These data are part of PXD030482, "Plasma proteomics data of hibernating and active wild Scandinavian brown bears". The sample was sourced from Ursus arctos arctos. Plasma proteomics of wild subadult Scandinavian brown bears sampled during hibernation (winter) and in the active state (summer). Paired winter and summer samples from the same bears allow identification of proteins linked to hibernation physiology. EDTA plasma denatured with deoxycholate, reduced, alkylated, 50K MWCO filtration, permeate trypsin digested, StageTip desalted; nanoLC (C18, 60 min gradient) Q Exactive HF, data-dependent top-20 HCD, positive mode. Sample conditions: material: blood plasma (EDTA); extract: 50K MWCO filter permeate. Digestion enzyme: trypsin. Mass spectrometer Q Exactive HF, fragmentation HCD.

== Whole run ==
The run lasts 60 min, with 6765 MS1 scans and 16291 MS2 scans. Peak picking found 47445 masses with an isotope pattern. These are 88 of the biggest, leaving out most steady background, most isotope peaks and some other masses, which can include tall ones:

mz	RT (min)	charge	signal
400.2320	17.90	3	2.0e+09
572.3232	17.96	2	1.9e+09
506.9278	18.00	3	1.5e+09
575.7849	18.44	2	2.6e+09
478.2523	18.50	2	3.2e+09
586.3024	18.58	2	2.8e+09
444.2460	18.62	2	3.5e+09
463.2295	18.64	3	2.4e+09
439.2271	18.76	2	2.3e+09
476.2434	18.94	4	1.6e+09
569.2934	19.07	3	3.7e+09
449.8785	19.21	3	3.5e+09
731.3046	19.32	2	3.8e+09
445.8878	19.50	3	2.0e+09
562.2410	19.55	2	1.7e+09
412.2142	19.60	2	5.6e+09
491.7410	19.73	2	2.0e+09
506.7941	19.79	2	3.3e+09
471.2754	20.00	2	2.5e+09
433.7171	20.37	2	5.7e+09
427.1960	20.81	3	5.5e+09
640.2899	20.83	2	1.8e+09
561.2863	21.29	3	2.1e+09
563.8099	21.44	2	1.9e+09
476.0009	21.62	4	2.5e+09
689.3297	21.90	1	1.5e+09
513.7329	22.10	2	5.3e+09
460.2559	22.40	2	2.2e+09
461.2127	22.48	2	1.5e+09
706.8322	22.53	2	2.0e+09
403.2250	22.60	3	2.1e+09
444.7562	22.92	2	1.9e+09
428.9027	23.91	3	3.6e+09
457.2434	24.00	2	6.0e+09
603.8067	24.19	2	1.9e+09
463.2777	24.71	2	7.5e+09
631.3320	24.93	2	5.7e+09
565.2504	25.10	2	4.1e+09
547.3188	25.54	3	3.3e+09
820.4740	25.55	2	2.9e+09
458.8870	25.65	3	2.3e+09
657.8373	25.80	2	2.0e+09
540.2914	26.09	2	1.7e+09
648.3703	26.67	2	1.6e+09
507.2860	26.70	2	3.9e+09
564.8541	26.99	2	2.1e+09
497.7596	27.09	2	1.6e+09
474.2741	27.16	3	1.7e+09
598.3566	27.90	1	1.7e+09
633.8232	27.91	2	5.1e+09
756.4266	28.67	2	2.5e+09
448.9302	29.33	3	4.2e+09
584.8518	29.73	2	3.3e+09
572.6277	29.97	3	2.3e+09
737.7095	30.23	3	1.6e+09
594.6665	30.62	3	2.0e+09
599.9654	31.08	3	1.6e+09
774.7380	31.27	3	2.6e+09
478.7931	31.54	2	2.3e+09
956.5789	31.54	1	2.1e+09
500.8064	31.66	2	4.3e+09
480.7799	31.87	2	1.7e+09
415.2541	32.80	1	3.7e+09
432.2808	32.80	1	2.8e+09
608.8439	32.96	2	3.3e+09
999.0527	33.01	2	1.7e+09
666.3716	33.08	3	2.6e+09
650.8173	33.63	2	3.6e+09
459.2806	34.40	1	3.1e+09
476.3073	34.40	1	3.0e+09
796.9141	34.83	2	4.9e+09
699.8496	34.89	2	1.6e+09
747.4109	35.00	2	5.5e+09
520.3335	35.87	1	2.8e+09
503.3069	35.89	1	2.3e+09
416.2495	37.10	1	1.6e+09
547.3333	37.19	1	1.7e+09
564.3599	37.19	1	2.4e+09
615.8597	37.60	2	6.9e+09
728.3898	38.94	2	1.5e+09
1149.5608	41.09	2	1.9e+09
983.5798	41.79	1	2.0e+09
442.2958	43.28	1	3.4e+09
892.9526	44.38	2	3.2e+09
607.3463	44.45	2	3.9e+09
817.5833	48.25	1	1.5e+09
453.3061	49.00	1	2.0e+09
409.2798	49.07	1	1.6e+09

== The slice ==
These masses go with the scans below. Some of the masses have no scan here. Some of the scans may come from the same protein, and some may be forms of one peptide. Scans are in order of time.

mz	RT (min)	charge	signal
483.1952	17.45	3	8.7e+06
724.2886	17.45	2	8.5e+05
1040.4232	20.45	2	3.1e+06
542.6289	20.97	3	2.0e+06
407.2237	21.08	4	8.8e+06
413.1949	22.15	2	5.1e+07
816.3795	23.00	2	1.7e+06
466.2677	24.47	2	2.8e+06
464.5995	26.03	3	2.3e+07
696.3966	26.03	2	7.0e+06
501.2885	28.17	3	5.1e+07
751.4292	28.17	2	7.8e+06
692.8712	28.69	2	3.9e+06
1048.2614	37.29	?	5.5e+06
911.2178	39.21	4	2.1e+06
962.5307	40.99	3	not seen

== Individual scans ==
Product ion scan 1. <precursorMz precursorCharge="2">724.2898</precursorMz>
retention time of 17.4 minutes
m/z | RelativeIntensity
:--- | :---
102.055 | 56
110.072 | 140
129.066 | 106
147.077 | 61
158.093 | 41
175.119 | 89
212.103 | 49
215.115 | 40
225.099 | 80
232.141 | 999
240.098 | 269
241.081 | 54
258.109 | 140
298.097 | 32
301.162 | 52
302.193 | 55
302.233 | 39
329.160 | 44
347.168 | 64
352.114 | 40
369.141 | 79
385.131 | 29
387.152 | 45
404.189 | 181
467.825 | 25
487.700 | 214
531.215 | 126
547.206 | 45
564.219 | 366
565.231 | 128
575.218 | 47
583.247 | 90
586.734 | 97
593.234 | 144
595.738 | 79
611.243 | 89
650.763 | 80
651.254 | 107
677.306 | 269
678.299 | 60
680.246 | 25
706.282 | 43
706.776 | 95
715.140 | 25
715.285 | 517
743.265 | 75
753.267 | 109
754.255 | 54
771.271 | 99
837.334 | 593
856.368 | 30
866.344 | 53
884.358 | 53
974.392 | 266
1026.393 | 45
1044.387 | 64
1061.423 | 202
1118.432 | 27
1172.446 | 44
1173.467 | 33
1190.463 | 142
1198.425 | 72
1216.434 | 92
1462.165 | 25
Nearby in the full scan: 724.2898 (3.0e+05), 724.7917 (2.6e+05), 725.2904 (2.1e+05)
Potential peptides: {"EQESHC(cam)IC(cam)GN(deam)GR": "99%"}
Protein: Alpha-2-macroglobulin (LOC103669158, A0A384CLK6, Ursus maritimus)
Marked peaks:
102.06	a1
110.07	imm. H
158.09	y1-NH3
175.12	y1
215.12	y2-NH3
225.10	internal SH
232.14	y2
240.10	b2-H2O
241.08	b2-NH3
258.11	b2
298.10	internal HC(cam)
347.17	y3
369.14	b3-H2O
385.13	internal SHC(cam)
387.15	b3
404.19	y4
487.70	y8^2
531.22	y9^2
564.22	y5
583.25	a5
586.73	y10-H2O^2
593.23	b5-H2O
595.74	y10^2
611.24	b5
650.76	y11-H2O^2
651.25	y11-NH3^2
677.31	y6
715.29	p-H2O^2
753.27	b6-H2O
771.27	b6
837.33	y7
856.37	a7
866.34	b7-H2O
884.36	b7
974.39	y8
1044.39	b8
1061.42	y9
1172.45	y10-H2O
1190.46	y10
1198.43	b10-H2O
1216.43	b10

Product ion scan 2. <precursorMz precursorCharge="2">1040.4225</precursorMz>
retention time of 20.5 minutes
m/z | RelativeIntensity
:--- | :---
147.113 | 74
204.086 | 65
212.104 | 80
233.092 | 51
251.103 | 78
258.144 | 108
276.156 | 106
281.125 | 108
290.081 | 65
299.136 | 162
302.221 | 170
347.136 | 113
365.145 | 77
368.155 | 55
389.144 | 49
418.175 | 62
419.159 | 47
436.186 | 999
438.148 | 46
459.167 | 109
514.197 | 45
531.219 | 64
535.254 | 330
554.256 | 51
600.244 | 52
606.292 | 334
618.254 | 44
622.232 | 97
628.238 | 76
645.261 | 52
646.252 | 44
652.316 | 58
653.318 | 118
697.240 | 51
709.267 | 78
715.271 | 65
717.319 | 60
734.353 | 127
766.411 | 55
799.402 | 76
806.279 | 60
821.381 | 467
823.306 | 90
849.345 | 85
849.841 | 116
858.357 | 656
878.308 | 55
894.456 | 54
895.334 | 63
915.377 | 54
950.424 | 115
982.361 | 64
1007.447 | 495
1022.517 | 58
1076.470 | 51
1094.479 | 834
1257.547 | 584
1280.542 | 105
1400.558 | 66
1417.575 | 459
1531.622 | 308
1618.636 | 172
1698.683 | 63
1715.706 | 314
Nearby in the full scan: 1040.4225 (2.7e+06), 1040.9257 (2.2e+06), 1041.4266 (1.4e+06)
Potential peptides: {"YSNPSNC(cam)YSGESQAVC(cam)EK": "99%"}
Protein: Alpha-2-macroglobulin (LOC103669158, A0A384CLK6, Ursus maritimus)
Marked peaks:
147.11	y1
212.10	internal NP
233.09	b2-H2O
251.10	b2
258.14	y2-H2O
276.16	y2
281.13	internal SNP-H2O
290.08	internal C(cam)E
299.14	internal SNP
347.14	b3-H2O
365.15	b3
418.18	y3-H2O
419.16	y3-NH3
436.19	y3
438.15	internal NC(cam)Y
459.17	internal PSNC(cam)
531.22	b5-H2O
535.25	y4
606.29	y5
622.23	internal PSNC(cam)Y
645.26	b6-H2O
646.25	b6-NH3
709.27	internal PSNC(cam)YS
717.32	y6-NH3
734.35	y6
806.28	b7-NH3
821.38	y7
823.31	b7
849.35	y15-H2O^2
849.84	y15-NH3^2
858.36	y15^2
915.38	y16^2
950.42	y8
1007.45	y9
1076.47	y10-H2O
1094.48	y10
1257.55	y11
1400.56	y12-NH3
1417.58	y12
1531.62	y13
1618.64	y14
1698.68	y15-NH3
1715.71	y15

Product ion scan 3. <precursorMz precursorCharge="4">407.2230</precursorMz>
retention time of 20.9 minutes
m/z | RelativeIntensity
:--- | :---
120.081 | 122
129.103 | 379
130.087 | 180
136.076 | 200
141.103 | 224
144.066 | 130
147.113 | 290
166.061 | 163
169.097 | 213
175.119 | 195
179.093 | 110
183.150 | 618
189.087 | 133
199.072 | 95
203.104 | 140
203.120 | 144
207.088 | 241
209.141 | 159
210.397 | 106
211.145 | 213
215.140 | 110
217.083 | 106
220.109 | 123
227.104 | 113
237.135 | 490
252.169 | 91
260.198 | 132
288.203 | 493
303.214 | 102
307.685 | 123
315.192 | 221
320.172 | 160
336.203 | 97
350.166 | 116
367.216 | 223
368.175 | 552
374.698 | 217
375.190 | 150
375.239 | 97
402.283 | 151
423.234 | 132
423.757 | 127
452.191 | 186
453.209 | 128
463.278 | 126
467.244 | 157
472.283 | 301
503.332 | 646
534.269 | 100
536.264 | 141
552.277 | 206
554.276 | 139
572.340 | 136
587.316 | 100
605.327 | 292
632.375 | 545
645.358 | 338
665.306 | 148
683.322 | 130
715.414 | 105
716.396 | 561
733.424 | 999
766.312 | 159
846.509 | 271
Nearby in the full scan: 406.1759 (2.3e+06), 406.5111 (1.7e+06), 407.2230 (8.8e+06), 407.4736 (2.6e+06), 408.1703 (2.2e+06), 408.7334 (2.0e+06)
Potential peptides: {"MVHVSEPLTETVRK": "99%"}
Protein: Alpha-2-macroglobulin (LOC103669158, A0A384CLK6, Ursus maritimus)
Marked peaks:
129.10	y1-H2O
130.09	y1-NH3
147.11	y1
183.15	internal PL-CO
189.09	internal SE-CO
199.07	internal SE-H2O
203.12	a2
209.14	internal VH-CO
211.15	internal PL
215.14	internal LT
217.08	internal SE
227.10	internal EP
237.14	internal VH
252.17	y4^2
303.21	y2
307.69	y5-H2O^2
315.19	y8^3
336.20	internal VHV
350.17	b3-H2O
367.22	y6^2
368.18	b3
402.28	y3
423.23	internal VHVS
423.76	y7^2
453.21	internal HVSE
463.28	y8-H2O^2
467.24	b4
472.28	y8^2
503.33	y4
536.26	b5-H2O
554.28	b5
632.38	y5
665.31	b6-H2O
683.32	b6
715.41	y6-H2O
716.40	y6-NH3
733.42	y6
846.51	y7

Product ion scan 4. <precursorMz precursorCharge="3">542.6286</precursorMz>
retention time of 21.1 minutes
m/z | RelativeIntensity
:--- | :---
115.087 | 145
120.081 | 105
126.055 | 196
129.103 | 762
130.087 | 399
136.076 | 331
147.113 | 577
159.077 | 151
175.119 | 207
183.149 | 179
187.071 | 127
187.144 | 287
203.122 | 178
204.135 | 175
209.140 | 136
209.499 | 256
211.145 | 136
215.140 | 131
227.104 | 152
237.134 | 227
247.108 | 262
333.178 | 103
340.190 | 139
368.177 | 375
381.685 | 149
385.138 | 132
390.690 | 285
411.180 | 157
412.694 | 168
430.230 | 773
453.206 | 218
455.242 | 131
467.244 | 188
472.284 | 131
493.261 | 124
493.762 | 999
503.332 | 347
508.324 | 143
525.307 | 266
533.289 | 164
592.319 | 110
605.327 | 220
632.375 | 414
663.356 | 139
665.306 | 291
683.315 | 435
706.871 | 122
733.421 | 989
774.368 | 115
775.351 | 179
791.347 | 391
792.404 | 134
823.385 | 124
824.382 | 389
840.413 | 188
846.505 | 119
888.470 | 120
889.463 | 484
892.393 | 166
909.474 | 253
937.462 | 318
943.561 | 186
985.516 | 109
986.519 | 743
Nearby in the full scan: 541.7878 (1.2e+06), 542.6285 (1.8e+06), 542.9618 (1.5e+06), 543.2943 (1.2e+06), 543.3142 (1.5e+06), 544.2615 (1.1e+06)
The same neutral mass as scan 3, at another charge and at about the same time. Recurring here: that scan's b4, b6, y1, y4, y5, y6, y7 and y8^2.
Potential peptides: {"MVHVSEPLTETVRK": "99%"}
Protein: Alpha-2-macroglobulin (LOC103669158, A0A384CLK6, Ursus maritimus)
Marked peaks:
129.10	y1-H2O
130.09	y1-NH3
147.11	y1
203.12	a2
340.19	internal EPL
368.18	b3
381.69	b7-H2O^2
390.69	b7^2
467.24	b4
472.28	y8^2
503.33	y4
632.38	y5
665.31	b6-H2O
683.32	b6
733.42	y6
846.51	y7
943.56	y8

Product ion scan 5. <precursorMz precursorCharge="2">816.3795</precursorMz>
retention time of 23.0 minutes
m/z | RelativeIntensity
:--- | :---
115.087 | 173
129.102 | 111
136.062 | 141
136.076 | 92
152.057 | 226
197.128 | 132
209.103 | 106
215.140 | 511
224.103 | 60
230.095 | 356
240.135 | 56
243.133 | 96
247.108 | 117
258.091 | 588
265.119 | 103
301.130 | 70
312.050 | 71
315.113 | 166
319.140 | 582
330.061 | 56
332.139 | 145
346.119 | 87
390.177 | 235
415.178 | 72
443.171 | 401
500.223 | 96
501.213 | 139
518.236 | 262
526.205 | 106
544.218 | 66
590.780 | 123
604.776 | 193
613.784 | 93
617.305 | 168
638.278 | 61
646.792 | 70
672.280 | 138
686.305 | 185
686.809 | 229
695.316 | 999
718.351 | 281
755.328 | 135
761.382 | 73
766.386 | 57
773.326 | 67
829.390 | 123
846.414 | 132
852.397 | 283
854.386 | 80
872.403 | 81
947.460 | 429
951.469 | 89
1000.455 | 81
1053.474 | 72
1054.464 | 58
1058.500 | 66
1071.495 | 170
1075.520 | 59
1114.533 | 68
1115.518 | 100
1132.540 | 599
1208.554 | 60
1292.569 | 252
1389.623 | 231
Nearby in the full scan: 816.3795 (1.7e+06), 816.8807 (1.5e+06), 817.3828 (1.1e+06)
Potential peptides: {"ELPC(cam)GQTQTVQAHY": "99%"}
Protein: Alpha-2-macroglobulin (LOC103669158, A0A384CLK6, Ursus maritimus)
Marked peaks:
136.08	imm. Y
209.10	internal AH
215.14	a2
230.10	internal PC(cam)-CO
243.13	b2
258.09	internal PC(cam)
301.13	y2-H2O
315.11	internal PC(cam)G
319.14	y2
346.12	internal C(cam)GQ
390.18	y3
443.17	internal PC(cam)GQ
500.22	b4
501.21	y4-NH3
518.24	y4
544.22	internal PC(cam)GQT
617.31	y5
638.28	y11-NH3^2
646.79	y11^2
672.28	internal PC(cam)GQTQ
686.31	y12-H2O^2
686.81	y12-H2O^2 iso1
695.32	y12^2
718.35	y6
829.39	y7-NH3
846.41	y7
947.46	y8
1058.50	y9-NH3
1075.52	y9
1115.52	y10-NH3
1132.54	y10
1292.57	y11
1389.62	y12

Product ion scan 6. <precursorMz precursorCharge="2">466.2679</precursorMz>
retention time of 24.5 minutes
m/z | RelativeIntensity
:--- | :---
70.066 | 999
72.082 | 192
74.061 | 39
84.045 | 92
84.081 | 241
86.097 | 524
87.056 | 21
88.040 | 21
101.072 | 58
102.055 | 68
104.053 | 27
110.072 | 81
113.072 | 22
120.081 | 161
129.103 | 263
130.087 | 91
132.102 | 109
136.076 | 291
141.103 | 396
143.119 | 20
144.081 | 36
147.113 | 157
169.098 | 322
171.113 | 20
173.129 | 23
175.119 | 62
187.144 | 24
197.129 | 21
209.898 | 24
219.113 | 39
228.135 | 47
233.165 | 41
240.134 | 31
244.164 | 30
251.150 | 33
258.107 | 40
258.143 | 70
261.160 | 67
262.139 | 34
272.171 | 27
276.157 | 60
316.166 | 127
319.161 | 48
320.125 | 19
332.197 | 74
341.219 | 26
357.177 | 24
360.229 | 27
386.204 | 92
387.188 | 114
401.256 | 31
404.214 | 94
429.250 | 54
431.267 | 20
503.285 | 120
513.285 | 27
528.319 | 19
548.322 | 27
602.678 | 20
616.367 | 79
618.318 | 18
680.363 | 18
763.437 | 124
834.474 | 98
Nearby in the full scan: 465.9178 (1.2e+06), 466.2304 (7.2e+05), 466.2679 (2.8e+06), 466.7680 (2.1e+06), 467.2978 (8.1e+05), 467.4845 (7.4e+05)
Potential peptides: {"PAFLVQEK": "99%"}
Protein: Alpha-2-macroglobulin (LOC103669158, A0A384CLK6, Ursus maritimus)
Marked peaks:
70.07	imm. P
72.08	imm. V
84.05	imm. E-H2O
84.08	imm. K-NH3
86.10	imm. L/I
101.07	imm. Q
102.06	imm. E
120.08	imm. F
129.10	y1-H2O
130.09	y1-NH3
141.10	a2
147.11	y1
169.10	b2
219.11	internal AF
228.14	internal VQ
233.17	internal FL-CO
258.11	internal QE
258.14	y2-H2O
261.16	internal FL
276.16	y2
316.17	b3
332.20	internal AFL
341.22	internal LVQ
357.18	internal VQE
360.23	internal FLV
386.20	y3-H2O
387.19	y3-NH3
401.26	a4
404.21	y3
429.25	b4
431.27	internal AFLV
503.29	y4
528.32	b5
616.37	y5
763.44	y6
834.47	y7

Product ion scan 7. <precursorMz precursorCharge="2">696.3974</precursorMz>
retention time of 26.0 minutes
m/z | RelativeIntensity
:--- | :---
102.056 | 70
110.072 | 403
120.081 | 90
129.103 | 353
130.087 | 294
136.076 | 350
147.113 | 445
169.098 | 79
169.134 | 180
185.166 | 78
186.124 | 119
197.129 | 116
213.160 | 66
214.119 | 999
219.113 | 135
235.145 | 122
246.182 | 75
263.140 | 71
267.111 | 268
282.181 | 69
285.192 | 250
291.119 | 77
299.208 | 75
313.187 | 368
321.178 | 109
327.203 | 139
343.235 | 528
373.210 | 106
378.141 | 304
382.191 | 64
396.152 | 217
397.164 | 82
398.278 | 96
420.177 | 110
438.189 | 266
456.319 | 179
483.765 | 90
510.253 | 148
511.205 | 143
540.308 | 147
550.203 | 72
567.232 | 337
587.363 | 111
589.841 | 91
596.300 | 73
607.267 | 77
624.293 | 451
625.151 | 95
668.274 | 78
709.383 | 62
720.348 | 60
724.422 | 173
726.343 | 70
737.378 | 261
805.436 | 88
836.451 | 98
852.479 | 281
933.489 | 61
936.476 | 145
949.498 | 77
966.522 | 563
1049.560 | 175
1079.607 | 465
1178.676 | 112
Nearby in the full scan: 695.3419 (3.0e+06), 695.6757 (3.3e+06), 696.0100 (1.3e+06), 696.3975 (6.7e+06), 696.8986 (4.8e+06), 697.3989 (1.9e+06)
Potential peptides: {"GGVVLNGAHMLPVK": "99%"}
Protein: Alpha-2-macroglobulin (LOC103669158, A0A384CLK6, Ursus maritimus)
Marked peaks:
110.07	imm. H
129.10	y1-H2O
130.09	y1-NH3
147.11	y1
169.13	internal PV-CO
185.17	internal VL-CO
186.12	a3
197.13	internal PV
213.16	internal VL
214.12	b3
246.18	y2
285.19	a4
313.19	b4
327.20	internal VLN
343.24	y3
382.19	internal HML
397.16	internal GAHM
456.32	y4
483.77	y9^2
587.36	y5
589.84	y11^2
724.42	y6
805.44	b9
852.48	y8
936.48	b10
949.50	y9-NH3
966.52	y9
1049.56	b11
1079.61	y10
1178.68	y11

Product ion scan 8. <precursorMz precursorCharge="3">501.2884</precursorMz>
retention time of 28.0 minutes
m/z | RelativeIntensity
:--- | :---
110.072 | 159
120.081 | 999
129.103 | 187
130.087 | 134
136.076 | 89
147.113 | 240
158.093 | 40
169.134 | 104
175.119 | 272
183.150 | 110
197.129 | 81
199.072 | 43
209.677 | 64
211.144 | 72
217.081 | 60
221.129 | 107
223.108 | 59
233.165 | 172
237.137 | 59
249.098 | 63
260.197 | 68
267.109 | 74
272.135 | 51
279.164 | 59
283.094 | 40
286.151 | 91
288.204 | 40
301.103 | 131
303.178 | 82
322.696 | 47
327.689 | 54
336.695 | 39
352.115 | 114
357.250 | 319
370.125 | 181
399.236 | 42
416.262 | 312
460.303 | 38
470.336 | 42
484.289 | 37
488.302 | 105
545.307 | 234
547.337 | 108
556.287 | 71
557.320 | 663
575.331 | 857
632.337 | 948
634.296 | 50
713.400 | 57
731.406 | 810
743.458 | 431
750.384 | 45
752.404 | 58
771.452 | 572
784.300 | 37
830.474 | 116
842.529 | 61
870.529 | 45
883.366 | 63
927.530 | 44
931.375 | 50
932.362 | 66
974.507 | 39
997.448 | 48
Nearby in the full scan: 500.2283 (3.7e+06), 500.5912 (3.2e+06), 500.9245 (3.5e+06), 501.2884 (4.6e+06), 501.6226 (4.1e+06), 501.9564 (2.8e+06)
Potential peptides: {"RLFASPVVSELQR": "99%"}
Protein: Alpha-2-macroglobulin (LOC103669158, A0A384CLK6, Ursus maritimus)
Marked peaks:
120.08	imm. F
158.09	y1-NH3
169.13	internal PV-CO
175.12	y1
197.13	internal PV
199.07	internal SE-H2O
217.08	internal SE
279.16	b5-H2O^2
286.15	y2-NH3
303.18	y2
327.69	b6-H2O^2
336.70	b6^2
399.24	y3-NH3
416.26	y3
460.30	a4
488.30	b4
545.31	y4
547.34	a5
557.32	b5-H2O
575.33	b5
632.34	y5
713.40	y6-H2O
731.41	y6
743.46	a7
771.45	b7
830.47	y7
842.53	a8
870.53	b8
927.53	y8

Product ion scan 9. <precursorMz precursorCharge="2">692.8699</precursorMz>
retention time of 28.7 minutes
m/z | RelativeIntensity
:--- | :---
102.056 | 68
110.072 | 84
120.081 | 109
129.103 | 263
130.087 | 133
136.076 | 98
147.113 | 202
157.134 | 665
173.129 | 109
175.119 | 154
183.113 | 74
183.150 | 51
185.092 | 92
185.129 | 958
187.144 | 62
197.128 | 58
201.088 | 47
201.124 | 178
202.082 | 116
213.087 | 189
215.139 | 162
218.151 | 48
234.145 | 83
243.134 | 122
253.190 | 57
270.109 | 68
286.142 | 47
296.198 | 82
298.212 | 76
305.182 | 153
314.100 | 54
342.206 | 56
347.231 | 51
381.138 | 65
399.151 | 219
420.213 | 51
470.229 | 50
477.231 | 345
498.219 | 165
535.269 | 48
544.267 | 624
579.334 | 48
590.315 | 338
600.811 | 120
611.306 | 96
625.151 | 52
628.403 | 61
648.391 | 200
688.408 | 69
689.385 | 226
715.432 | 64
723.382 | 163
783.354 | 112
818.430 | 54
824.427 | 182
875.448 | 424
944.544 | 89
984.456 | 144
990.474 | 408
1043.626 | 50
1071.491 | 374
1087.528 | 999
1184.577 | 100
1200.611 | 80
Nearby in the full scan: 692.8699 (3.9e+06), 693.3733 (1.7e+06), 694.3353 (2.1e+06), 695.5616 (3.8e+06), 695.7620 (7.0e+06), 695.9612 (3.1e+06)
Potential peptides: {"AILPDGEVIGDSAK": "99%"}
Protein: Alpha-2-macroglobulin (LOC103669158, A0A384CLK6, Ursus maritimus)
Marked peaks:
102.06	imm. E
129.10	y1-H2O
130.09	y1-NH3
147.11	y1
157.13	a2
185.09	internal PD-CO
185.13	b2
201.12	y2-NH3
213.09	internal PD
218.15	y2
270.11	internal PDG
286.14	internal GEV
298.21	b3
305.18	y3
399.15	internal PDGE
420.21	y4
477.23	y5
498.22	internal PDGEV
544.27	y11^2
590.32	y6
600.81	y12^2
611.31	internal PDGEVI
689.39	y7
818.43	y8
875.45	y9
990.47	y10
1087.53	y11
1200.61	y12

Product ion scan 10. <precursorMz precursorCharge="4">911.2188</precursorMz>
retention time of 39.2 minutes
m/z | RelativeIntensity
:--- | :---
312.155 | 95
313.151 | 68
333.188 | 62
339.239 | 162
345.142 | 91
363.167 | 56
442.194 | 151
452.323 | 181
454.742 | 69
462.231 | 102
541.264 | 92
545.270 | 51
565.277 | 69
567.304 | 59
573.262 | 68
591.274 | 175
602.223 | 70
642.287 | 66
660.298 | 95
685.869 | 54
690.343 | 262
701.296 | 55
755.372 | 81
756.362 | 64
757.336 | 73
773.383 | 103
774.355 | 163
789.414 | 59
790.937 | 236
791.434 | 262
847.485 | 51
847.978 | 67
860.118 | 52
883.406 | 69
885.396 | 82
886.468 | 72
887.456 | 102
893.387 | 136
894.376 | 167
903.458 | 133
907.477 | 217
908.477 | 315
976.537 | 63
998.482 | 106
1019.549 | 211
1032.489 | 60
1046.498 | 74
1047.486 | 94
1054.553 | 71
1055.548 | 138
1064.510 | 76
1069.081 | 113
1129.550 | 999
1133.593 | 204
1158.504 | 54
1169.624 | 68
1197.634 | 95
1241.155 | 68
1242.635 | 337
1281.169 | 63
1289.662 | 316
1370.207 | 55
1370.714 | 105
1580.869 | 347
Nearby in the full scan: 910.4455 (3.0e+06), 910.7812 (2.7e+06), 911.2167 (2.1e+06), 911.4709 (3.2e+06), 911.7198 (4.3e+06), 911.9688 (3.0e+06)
Potential peptides: {"EVTFNSLLC(cam)PSGAEVSEQLPLKLPENVVEESAR": "99%"}
Protein: Alpha-2-macroglobulin (LOC103669158, A0A384CLK6, Ursus maritimus)
Marked peaks:
312.16	b3-H2O
313.15	internal PSGA
333.19	y3
339.24	internal PLK
345.14	internal SEQ
363.17	internal TFN
442.19	internal PSGAE
452.32	internal LPLK
462.23	y4
541.26	internal PSGAEV
565.28	y10^2
573.26	b5-H2O
591.27	b5
660.30	b6-H2O
685.87	y12^2
690.34	y6
773.38	b7-H2O
789.41	y7
790.94	y14^2
791.43	y14^2 iso1
847.49	y15^2
860.12	y24^3
886.47	b8-H2O
887.46	b8-NH3
903.46	y8
1019.55	y18^2
1032.49	y9
1046.50	b9-H2O
1047.49	b9-NH3
1064.51	b9
1069.08	y19^2
1129.55	y10
1133.59	y20^2
1197.63	y22^2
1241.16	y23^2
1242.64	y11
1281.17	y24-NH3^2
1289.66	y24^2
1370.21	b25^2
1370.71	y12
1580.87	y14

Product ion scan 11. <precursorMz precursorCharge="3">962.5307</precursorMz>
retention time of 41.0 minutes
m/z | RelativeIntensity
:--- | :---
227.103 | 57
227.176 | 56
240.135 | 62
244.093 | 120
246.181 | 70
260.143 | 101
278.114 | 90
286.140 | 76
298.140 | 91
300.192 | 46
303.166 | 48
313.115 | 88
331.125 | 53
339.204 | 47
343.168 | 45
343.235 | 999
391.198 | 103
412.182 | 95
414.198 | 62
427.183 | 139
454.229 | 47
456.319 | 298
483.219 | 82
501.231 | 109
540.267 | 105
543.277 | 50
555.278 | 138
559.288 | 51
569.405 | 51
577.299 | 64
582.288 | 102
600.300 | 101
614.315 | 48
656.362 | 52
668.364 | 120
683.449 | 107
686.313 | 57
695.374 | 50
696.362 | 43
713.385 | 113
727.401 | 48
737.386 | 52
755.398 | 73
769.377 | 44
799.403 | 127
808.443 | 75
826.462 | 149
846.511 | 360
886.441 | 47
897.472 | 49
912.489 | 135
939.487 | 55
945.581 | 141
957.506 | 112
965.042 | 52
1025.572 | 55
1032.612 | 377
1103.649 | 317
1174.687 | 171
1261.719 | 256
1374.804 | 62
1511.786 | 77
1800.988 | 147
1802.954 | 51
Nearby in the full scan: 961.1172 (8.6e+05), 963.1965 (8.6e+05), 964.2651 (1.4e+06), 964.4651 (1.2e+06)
Potential peptides: {"AVDQSVLLMKPEAELSAASVYNLLPVK": "99%"}
Protein: Alpha-2-macroglobulin (LOC103669158, A0A384CLK6, Ursus maritimus)
Marked peaks:
227.10	internal PE
227.18	internal LL
244.09	internal DQ
246.18	y2
260.14	internal MK
278.11	internal YN
286.14	b3
298.14	internal PEA
300.19	internal SVL
313.12	internal DQS-H2O
331.13	internal DQS
343.24	y3
391.20	internal YNL
414.20	b4
427.18	internal PEAE
456.32	y4
483.22	b5-H2O
501.23	b5
540.27	internal PEAEL
569.41	y5
582.29	b6-H2O
600.30	b6
683.45	y6
695.37	b7-H2O
696.36	b7-NH3
713.39	b7
826.46	b8
846.51	y7
945.58	y8
957.51	b9
965.04	y18^2
1032.61	y9
1103.65	y10
1174.69	y11
1261.72	y12
1374.80	y13
1511.79	b14
1800.99	y17

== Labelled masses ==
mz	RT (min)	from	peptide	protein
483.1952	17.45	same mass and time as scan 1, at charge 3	EQESHC(cam)IC(cam)GN(deam)GR	Alpha-2-macroglobulin (A0A384CLK6)
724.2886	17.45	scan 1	EQESHC(cam)IC(cam)GN(deam)GR	Alpha-2-macroglobulin (A0A384CLK6)
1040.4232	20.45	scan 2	YSNPSNC(cam)YSGESQAVC(cam)EK	Alpha-2-macroglobulin (A0A384CLK6)
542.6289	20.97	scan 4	MVHVSEPLTETVRK	Alpha-2-macroglobulin (A0A384CLK6)
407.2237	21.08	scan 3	MVHVSEPLTETVRK	Alpha-2-macroglobulin (A0A384CLK6)
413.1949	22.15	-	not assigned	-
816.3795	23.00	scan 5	ELPC(cam)GQTQTVQAHY	Alpha-2-macroglobulin (A0A384CLK6)
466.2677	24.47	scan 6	PAFLVQEK	Alpha-2-macroglobulin (A0A384CLK6)
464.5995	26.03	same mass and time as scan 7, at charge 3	GGVVLNGAHMLPVK	Alpha-2-macroglobulin (A0A384CLK6)
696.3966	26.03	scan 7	GGVVLNGAHMLPVK	Alpha-2-macroglobulin (A0A384CLK6)
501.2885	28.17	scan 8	RLFASPVVSELQR	Alpha-2-macroglobulin (A0A384CLK6)
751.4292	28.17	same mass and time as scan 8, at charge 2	RLFASPVVSELQR	Alpha-2-macroglobulin (A0A384CLK6)
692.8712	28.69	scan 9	AILPDGEVIGDSAK	Alpha-2-macroglobulin (A0A384CLK6)
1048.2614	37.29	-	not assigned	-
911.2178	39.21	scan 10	EVTFNSLLC(cam)PSGAEVSEQLPLKLPENVVEESAR	Alpha-2-macroglobulin (A0A384CLK6)
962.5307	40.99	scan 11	AVDQSVLLMKPEAELSAASVYNLLPVK	Alpha-2-macroglobulin (A0A384CLK6)

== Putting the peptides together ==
- Scans 1, 2, 3, 4, 5, 6, 7, 8, 9, 10 and 11: 10 peptides of Alpha-2-macroglobulin (LOC103669158, A0A384CLK6, Ursus maritimus). These scans cover residues 297-314, 492-505, 528-541, 569-582, 624-650, 729-741, 748-761, 860-879 and 939-971 of its 1500 residues.